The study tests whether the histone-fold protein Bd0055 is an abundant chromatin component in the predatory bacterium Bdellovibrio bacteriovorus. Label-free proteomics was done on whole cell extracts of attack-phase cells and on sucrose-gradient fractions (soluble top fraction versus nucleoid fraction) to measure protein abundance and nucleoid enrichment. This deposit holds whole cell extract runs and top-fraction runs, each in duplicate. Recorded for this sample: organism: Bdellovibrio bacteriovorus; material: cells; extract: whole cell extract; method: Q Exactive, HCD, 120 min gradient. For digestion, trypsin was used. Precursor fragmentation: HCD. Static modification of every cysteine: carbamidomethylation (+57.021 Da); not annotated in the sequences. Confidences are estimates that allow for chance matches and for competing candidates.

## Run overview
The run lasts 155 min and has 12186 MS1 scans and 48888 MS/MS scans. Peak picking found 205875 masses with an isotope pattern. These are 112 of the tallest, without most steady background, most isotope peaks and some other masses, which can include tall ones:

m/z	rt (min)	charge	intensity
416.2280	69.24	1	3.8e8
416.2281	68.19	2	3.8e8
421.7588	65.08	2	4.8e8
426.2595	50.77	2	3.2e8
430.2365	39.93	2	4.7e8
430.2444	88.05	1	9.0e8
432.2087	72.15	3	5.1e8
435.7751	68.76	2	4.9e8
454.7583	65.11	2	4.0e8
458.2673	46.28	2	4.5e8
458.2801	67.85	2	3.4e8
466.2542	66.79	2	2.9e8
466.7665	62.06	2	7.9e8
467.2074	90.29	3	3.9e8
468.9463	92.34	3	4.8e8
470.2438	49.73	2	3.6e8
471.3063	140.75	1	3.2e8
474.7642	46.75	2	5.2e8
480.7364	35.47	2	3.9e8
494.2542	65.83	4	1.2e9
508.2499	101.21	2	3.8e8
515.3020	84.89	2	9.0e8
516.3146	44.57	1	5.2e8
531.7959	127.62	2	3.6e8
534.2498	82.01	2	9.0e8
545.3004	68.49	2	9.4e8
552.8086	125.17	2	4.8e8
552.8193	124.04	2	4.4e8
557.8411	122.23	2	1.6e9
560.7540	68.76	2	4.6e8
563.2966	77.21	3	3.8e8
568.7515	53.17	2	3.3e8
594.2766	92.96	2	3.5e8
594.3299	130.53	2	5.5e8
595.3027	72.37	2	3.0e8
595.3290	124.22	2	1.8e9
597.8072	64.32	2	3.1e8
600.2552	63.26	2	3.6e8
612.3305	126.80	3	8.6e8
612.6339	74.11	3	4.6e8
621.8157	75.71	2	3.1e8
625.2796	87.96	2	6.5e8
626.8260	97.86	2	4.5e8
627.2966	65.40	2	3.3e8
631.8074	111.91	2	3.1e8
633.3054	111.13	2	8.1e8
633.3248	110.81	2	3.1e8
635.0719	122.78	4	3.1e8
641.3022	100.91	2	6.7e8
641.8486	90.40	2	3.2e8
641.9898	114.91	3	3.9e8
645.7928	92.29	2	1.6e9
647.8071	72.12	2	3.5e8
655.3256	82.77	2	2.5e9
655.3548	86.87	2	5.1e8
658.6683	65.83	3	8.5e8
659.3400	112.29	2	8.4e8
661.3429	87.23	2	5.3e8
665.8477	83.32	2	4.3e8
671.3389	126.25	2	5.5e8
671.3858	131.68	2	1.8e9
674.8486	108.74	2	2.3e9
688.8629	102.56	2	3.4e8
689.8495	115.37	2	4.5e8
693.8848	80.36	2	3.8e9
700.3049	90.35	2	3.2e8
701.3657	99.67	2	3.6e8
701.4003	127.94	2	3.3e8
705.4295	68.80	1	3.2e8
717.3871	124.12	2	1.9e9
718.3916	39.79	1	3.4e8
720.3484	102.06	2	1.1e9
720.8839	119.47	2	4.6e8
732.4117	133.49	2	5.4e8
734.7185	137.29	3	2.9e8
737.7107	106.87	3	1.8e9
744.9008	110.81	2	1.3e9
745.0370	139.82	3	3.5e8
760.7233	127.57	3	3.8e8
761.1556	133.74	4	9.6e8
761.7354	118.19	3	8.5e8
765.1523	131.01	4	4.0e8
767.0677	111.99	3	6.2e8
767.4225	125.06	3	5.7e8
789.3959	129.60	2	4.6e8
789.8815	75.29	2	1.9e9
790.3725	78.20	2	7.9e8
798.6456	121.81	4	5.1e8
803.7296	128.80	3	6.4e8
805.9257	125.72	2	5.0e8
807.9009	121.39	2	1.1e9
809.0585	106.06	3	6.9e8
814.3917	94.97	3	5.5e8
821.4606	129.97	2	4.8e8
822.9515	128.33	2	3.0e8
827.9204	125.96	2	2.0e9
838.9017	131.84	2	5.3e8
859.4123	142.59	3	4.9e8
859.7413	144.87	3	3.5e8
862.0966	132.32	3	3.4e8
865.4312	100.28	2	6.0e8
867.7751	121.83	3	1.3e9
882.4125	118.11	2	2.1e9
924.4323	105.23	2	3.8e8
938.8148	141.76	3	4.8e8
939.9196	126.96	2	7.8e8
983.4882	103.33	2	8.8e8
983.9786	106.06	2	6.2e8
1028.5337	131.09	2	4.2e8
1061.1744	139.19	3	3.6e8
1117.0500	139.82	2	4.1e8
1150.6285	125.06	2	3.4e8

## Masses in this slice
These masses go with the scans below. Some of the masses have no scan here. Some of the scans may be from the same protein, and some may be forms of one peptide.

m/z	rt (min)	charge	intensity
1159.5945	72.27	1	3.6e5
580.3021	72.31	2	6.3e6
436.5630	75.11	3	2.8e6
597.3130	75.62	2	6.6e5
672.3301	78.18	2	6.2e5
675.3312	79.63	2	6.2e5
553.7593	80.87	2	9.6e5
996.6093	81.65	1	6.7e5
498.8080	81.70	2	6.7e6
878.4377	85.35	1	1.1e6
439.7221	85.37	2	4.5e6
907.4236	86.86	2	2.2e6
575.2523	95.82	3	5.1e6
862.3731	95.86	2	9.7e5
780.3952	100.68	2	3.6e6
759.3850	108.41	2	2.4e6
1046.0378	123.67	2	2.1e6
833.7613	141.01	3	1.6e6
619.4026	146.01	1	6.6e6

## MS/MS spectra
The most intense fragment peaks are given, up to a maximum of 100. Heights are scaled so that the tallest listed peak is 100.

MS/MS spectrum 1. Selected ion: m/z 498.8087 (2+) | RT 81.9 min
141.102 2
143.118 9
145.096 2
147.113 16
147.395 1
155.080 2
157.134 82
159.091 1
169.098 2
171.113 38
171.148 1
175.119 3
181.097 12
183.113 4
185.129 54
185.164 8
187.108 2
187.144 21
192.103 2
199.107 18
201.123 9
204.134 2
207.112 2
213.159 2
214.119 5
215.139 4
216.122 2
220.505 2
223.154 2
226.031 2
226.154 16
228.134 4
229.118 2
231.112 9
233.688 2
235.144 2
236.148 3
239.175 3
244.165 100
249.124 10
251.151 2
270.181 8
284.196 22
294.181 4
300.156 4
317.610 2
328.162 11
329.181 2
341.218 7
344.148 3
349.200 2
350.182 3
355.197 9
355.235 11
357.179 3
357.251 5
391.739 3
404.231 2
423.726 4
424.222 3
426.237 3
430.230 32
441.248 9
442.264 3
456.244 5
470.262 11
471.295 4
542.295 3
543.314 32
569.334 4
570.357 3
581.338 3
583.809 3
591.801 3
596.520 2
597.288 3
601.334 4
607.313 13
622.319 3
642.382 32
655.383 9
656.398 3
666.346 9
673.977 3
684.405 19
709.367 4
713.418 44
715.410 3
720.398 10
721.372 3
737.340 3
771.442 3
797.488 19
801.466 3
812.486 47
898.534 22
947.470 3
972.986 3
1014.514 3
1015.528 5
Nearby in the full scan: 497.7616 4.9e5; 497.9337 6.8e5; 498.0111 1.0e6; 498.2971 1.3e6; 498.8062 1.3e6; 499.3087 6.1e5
Peptide matches:
#1 AIVAVIGEPK, probability 99%
Ion assignments: 143.118 int VA-28; 147.113 y1; 157.134 a2; 171.113 int VA; 185.129 b2; 185.164 int IV-28; 213.159 int IV; 226.154 y2-18; 244.165 y2; 270.181 int VAV; 284.196 b3; 300.156 int IGE; 341.218 int AVIG; 355.197 y3-18; 355.235 b4; 430.230 y4; 543.314 y5; 642.382 y6; 713.418 y7; 812.486 y8

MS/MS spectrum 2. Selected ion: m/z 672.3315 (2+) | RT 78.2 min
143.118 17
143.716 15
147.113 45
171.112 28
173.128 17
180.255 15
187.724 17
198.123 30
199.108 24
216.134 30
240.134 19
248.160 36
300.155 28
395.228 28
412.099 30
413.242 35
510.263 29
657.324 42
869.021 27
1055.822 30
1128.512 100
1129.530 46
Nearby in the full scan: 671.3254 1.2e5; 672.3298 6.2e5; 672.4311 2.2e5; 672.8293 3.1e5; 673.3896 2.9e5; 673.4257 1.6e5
Peptide matches:
#1 SKEENVFDFTK, probability 90%
Ion assignments: 147.113 y1; 198.123 b2-18; 199.108 b2-17; 216.134 b2; 248.160 y2; 395.228 y3; 657.324 y5; 1128.512 y9

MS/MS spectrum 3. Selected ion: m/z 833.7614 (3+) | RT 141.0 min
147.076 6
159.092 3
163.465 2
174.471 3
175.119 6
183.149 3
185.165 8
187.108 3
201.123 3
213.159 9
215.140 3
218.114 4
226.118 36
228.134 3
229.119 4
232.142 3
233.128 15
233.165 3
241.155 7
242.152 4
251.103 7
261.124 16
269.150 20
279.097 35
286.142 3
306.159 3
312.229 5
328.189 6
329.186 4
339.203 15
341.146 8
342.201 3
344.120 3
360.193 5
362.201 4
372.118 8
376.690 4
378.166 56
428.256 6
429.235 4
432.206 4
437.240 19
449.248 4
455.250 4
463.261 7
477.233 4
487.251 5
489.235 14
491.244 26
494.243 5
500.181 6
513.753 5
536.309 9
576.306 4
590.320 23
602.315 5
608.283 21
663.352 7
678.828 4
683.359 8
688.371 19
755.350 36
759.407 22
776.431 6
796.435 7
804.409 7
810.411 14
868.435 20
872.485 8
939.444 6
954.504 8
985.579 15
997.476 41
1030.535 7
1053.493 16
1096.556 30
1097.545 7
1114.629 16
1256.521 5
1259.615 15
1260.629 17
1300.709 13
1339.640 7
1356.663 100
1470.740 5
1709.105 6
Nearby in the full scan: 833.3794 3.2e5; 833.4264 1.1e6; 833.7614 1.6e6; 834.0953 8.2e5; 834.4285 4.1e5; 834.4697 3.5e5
Peptide matches: no reliable match

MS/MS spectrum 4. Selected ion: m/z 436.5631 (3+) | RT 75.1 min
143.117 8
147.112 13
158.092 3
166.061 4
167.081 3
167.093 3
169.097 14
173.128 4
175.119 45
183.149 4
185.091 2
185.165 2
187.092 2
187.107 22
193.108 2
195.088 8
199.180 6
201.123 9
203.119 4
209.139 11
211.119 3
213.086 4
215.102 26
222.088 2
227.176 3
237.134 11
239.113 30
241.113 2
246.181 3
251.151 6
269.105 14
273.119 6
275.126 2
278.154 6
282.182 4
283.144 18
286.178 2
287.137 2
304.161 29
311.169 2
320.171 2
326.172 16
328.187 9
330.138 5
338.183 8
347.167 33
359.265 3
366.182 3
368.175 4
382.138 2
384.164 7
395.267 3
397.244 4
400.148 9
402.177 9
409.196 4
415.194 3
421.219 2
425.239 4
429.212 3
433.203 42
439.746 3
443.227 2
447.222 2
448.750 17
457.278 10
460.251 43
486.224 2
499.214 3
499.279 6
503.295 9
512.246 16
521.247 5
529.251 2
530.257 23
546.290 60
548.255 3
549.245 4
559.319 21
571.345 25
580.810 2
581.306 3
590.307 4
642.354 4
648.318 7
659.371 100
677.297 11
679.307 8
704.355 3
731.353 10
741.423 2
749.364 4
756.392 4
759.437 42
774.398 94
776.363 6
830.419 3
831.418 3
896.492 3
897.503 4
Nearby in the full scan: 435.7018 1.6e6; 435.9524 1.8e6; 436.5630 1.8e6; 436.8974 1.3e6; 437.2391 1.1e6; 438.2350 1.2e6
Peptide matches:
#1 FYTHVTVLGDR, probability 99%
Ion assignments: 158.092 y1-17; 175.119 y1; 273.119 y2-17; 275.126 b4^2; 283.144 a2; 320.171 int THV-18; 330.138 y3-17; 338.183 int THV; 347.167 y3; 366.182 b6-18^2; 384.164 int YTH-18; 402.177 int YTH; 439.746 y8-18^2; 443.227 y4-17; 448.750 y8^2; 460.251 y4; 499.279 y9^2; 521.247 a4; 549.245 b4; 559.319 y5; 580.810 y10^2; 581.306 y10^2 M+1; 642.354 y6-18; 648.318 b5; 731.353 b6-18; 741.423 y7-18; 749.364 b6; 759.437 y7; 830.419 b7-18; 831.418 b7-18 M+1; 896.492 y8

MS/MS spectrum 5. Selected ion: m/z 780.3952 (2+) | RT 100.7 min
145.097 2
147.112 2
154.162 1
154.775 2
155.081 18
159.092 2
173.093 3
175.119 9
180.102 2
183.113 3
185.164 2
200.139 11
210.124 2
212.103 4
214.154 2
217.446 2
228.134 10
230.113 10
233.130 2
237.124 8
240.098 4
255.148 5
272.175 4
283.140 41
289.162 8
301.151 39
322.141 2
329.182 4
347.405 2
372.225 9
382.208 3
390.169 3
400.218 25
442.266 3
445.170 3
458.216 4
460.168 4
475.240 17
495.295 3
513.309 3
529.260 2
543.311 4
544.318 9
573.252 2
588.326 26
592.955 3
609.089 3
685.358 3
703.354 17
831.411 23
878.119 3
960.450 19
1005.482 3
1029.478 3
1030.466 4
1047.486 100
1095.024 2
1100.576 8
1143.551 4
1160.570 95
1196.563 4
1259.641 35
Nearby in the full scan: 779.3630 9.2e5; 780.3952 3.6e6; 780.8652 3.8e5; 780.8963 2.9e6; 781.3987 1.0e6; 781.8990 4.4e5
Peptide matches:
#1 ATQVLSEQDIWNR, probability 99%
Ion assignments: 145.097 a2; 155.081 b2-18; 159.092 Imm-W; 173.093 b2; 175.119 y1; 200.139 int QV-28; 212.103 int TQ-18; 228.134 int QV; 230.113 int TQ; 283.140 b3-18; 289.162 y2; 301.151 b3; 329.182 int TQV; 372.225 a4; 382.208 b4-18; 400.218 b4; 442.266 int TQVL; 458.216 y3-17; 460.168 int SEQD; 475.240 y3; 495.295 b5-18; 513.309 b5; 588.326 y4; 703.354 y5; 831.411 y6; 960.450 y7; 1029.478 y8-18; 1030.466 y8-17; 1047.486 y8; 1143.551 y9-17; 1160.570 y9; 1259.641 y10

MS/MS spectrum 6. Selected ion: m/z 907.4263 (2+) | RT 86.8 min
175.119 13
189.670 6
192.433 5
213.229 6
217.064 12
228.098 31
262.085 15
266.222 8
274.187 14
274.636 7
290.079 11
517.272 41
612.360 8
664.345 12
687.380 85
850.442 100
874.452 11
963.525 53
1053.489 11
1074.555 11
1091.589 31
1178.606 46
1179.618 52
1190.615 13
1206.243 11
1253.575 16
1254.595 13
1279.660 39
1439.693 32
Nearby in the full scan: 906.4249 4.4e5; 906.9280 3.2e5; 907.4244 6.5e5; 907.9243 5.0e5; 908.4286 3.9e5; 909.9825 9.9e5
Peptide matches:
#1 SSAECTSQLYGINEVR, probability 99%
Ion assignments: 175.119 y1; 228.098 b3-18; 262.085 int CT; 274.187 y2; 290.079 int EC; 517.272 y4; 687.380 y6; 850.442 y7; 963.525 y8; 1074.555 y9-17; 1091.589 y9; 1178.606 y10; 1179.618 y10 M+1; 1279.660 y11; 1439.693 y12

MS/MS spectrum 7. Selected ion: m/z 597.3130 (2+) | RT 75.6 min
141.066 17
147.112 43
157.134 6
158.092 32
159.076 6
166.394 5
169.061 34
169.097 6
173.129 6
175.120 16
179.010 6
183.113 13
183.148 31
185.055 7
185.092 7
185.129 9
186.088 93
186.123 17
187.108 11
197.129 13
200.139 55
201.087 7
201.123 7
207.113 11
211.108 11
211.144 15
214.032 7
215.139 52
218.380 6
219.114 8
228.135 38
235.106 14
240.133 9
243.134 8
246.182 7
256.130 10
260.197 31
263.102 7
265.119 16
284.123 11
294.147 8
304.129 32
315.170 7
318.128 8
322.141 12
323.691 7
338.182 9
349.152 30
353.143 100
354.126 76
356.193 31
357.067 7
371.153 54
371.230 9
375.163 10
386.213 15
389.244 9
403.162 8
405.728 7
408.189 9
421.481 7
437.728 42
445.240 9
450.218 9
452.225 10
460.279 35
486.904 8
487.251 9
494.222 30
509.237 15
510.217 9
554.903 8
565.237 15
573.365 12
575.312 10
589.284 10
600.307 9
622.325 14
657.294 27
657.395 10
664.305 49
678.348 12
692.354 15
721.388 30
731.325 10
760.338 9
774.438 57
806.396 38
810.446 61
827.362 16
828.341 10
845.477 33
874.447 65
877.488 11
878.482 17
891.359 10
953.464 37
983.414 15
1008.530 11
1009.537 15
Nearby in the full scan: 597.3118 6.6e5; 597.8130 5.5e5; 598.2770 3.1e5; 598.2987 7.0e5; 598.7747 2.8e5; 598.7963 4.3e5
Peptide matches:
#1 ANYANSIAEIK, probability 99%
Ion assignments: 147.112 y1; 158.092 a2; 169.061 b2-17; 186.088 b2; 260.197 y2; 349.152 b3; 371.230 y3-18; 389.244 y3; 403.162 b4-17; 460.279 y4; 573.365 y5; 774.438 y7; 845.477 y8; 1008.530 y9

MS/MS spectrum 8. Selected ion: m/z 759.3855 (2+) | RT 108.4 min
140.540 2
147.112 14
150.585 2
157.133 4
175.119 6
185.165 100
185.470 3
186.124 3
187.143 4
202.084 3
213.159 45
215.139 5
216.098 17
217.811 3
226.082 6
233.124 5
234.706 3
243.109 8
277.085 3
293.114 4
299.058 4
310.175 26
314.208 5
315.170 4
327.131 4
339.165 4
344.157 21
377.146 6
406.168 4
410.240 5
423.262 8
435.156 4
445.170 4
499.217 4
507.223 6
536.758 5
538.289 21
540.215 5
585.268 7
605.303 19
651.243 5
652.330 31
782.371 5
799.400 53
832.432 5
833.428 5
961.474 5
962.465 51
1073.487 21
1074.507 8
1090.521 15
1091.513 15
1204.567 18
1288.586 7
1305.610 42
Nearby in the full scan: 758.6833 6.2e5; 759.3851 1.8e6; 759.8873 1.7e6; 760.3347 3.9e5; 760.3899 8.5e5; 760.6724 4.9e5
Peptide matches:
#1 VITNQYFNDLYK, probability 99%
Ion assignments: 147.112 y1; 185.165 a2; 187.143 int IT-28; 213.159 b2; 215.139 int IT; 216.098 int TN; 243.109 int NQ; 310.175 y2; 314.208 b3; 344.157 int TNQ; 377.146 int FND; 410.240 b4-18; 423.262 y3; 507.223 int TNQY; 536.758 y8-18^2; 538.289 y4; 652.330 y5; 782.371 y6-17; 799.400 y6; 962.465 y7; 1073.487 y8-17; 1090.521 y8; 1204.567 y9; 1288.586 y10-17; 1305.610 y10

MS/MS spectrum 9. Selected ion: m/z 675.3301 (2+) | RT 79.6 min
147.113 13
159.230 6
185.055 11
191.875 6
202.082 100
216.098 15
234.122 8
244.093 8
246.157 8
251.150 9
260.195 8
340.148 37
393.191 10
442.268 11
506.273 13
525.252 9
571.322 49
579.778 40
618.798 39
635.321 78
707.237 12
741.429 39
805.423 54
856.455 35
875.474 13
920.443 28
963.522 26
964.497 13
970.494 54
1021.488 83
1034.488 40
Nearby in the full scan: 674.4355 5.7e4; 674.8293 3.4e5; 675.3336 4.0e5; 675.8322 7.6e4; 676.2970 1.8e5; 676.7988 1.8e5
Peptide matches:
#1 SNLNDGIELM(ox)AR via the M+1 peak, probability 99%
Ion assignments: 185.055 b2-17; 202.082 b2; 246.157 y2; 393.191 y3; 506.273 y4; 571.322 y5-64; 635.321 y5; 805.423 y7; 856.455 y8-64; 920.443 y8; 970.494 y9-64; 1034.488 y9

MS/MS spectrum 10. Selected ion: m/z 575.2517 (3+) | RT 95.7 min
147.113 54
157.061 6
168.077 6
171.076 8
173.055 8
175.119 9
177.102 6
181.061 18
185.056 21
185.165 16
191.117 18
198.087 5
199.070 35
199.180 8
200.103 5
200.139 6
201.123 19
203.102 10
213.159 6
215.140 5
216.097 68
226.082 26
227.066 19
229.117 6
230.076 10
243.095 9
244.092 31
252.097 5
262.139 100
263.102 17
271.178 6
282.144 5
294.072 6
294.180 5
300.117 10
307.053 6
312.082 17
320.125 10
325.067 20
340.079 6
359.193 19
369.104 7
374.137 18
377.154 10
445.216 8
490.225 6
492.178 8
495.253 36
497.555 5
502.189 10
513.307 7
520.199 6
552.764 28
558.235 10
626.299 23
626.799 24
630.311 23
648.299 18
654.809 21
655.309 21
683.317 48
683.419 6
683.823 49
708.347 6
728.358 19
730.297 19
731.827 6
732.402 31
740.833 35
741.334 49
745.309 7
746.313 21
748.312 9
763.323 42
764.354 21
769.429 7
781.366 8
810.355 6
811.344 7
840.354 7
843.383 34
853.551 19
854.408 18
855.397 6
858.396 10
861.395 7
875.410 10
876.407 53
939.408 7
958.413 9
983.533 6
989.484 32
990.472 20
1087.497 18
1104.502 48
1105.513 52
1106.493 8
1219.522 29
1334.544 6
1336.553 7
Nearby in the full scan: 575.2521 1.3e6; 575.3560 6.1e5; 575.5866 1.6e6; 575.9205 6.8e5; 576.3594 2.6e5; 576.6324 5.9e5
Peptide matches:
#1 NEDGGFDLLDRDDDK, probability 99%
Ion assignments: 147.113 y1; 173.055 int DG; 201.123 int DL-28; 216.097 a2; 226.082 b2-18; 227.066 b2-17; 229.117 int DL; 230.076 int DGG; 244.092 b2; 262.139 y2; 263.102 int FD; 320.125 int GFD; 495.253 y8^2; 502.189 int DRDD; 552.764 y9^2; 626.299 y10^2; 626.799 y10^2 M+1; 648.299 y5; 654.809 y11^2; 655.309 y11^2 M+1; 683.317 y12^2; 683.823 y12^2 M+1; 731.827 y13-18^2; 740.833 y13^2; 741.334 y13^2 M+1; 745.309 y6-18; 763.323 y6; 858.396 y7-18; 876.407 y7; 989.484 y8; 1087.497 y9-17; 1104.502 y9; 1105.513 y9 M+1

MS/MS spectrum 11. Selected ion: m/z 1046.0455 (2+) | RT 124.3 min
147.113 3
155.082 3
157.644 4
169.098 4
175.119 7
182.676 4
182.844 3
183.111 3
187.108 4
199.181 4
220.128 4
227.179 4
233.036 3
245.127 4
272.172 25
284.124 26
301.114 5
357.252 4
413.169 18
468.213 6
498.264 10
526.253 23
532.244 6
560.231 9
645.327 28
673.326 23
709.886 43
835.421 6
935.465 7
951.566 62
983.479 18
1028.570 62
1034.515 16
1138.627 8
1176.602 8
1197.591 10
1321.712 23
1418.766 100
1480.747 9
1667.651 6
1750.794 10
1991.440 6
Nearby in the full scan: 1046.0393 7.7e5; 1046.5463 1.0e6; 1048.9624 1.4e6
Peptide matches:
#1 FPGEELPPSADPALVAVEPR, probability 90%
Ion assignments: 155.082 int PG; 169.098 int PA; 175.119 y1; 245.127 b2; 272.172 y2; 284.124 int PGE; 413.169 int PGEE; 468.213 int PPSAD; 526.253 int PGEEL; 532.244 a5; 560.231 b5; 645.327 a6; 673.326 b6; 709.886 y14^2; 951.566 y9; 1321.712 y13; 1418.766 y14

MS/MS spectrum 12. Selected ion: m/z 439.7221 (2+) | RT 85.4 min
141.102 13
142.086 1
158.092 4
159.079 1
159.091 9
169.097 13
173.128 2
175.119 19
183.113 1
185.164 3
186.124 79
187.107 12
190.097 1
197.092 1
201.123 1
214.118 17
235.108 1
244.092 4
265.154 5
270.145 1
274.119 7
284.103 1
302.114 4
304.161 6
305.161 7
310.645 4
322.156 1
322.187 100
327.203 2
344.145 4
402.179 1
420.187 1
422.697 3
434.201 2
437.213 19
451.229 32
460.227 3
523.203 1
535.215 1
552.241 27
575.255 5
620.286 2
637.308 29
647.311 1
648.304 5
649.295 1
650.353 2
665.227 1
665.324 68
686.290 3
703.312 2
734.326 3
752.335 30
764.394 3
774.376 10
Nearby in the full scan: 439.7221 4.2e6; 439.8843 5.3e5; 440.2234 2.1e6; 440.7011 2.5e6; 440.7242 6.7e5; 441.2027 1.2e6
Peptide matches:
#1 NVIDDFR, probability 98%
Ion assignments: 158.092 y1-17; 175.119 y1; 186.124 a2; 197.092 b2-17; 214.118 b2; 305.161 y2-17; 322.187 y2; 327.203 b3; 344.145 int IDD; 420.187 y3-17; 437.213 y3; 535.215 y4-17; 552.241 y4; 647.311 y5-18; 648.304 y5-17; 665.324 y5; 764.394 y6
Probably mixed in: GADWFER (2+), giving 244.092 b3; 304.161 y2; 451.229 y3; 637.308 y4; 752.335 y5

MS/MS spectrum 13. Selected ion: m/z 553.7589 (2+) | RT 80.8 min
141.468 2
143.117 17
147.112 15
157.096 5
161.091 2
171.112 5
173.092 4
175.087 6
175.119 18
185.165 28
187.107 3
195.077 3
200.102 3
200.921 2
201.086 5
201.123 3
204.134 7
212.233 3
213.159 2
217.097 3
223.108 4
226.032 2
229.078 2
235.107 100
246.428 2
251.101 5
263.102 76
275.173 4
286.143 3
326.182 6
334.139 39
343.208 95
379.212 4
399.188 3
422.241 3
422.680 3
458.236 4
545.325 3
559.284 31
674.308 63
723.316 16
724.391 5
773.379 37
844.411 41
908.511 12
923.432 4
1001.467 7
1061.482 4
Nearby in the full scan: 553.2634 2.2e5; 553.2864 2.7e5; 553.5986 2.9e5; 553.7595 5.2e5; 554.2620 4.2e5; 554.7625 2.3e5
Peptide matches:
#1 DFAVDTDPAR, probability 99%
Ion assignments: 143.117 int AV-28; 171.112 int AV; 175.119 y1; 235.107 a2; 263.102 b2; 326.182 y3-17; 334.139 b3; 343.208 y3; 458.236 y4; 559.284 y5; 674.308 y6; 773.379 y7; 844.411 y8

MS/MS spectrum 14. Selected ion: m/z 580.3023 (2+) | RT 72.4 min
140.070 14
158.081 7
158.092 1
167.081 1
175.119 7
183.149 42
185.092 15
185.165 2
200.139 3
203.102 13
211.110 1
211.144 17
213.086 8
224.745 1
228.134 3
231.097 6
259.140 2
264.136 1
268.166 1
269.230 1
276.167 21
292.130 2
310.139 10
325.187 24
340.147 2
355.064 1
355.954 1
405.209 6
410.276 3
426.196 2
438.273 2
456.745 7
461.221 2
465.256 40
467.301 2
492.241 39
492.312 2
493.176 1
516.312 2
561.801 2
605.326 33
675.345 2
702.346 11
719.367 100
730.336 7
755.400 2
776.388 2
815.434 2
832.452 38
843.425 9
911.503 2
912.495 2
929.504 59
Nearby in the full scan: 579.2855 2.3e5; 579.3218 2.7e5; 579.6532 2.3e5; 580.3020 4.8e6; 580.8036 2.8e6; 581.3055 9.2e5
Peptide matches:
#1 ETPLNLSETR, probability 99%
Ion assignments: 158.092 y1-17; 175.119 y1; 183.149 int PL-28; 200.139 int LN-28; 203.102 a2; 211.144 int PL; 213.086 b2-18; 228.134 int LN; 231.097 b2; 259.140 y2-17; 276.167 y2; 310.139 b3-18; 325.187 int PLN; 405.209 y3; 438.273 int PLNL; 456.745 y8-17^2; 465.256 y8^2; 492.241 y4; 605.326 y5; 702.346 y6-17; 719.367 y6; 755.400 b7; 832.452 y7; 929.504 y8

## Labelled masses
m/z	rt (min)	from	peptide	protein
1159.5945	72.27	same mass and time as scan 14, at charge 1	ETPLNLSETR	Lipoprotein (Q6MRM5)
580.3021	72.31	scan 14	ETPLNLSETR	Lipoprotein (Q6MRM5)
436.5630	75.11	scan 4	FYTHVTVLGDR	Lipoprotein (Q6MRM5)
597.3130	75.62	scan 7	ANYANSIAEIK	Peptidase C1A papain C-terminal domain-containing protein (Q6MHR6)
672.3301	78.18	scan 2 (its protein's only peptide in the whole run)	SKEENVFDFTK	DNA polymerase III subunit delta (Q6MN02) (rests on one peptide)
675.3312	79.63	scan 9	SNLNDGIELM(ox)AR via the M+1 peak	Uncharacterized protein (Q6MPC1)
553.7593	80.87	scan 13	DFAVDTDPAR	Peptidase C1A papain C-terminal domain-containing protein (Q6MHR6)
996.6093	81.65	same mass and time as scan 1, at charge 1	AIVAVIGEPK	Lipoprotein (Q6MRM5)
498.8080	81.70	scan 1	AIVAVIGEPK	Lipoprotein (Q6MRM5)
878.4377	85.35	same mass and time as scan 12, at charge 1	NVIDDFR	Lipoprotein (Q6MRM5)
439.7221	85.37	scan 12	NVIDDFR	Lipoprotein (Q6MRM5)
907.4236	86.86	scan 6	SSAECTSQLYGINEVR	Uncharacterized protein (Q6MPC1)
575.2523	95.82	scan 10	NEDGGFDLLDRDDDK	Lipoprotein (Q6MRM5)
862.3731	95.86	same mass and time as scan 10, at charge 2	NEDGGFDLLDRDDDK	Lipoprotein (Q6MRM5)
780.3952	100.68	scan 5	ATQVLSEQDIWNR	Uncharacterized protein (Q6MPC1)
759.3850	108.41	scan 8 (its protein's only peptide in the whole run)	VITNQYFNDLYK	fabH (rests on one peptide)
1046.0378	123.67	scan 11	FPGEELPPSADPALVAVEPR	Uncharacterized protein (Q6MPC1)
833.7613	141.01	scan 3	unknown	-
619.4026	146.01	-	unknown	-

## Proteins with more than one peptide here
- Scans 1, 4, 10, 12 and 14: 5 peptides of Lipoprotein (Bd0050, Q6MRM5). These scans cover residues 29-38, 40-49, 80-90, 105-119 and 139-145 of its 147 residues.
- Scans 5, 6, 9 and 11: 4 peptides of Uncharacterized protein (Bd0937, Q6MPC1). These scans cover residues 97-124, 177-196 and 198-210 of its 220 residues.
- Scans 7 and 13: 2 peptides of Peptidase C1A papain C-terminal domain-containing protein (Bd3474, Q6MHR6). These scans cover residues 195-204 and 254-264 of its 365 residues.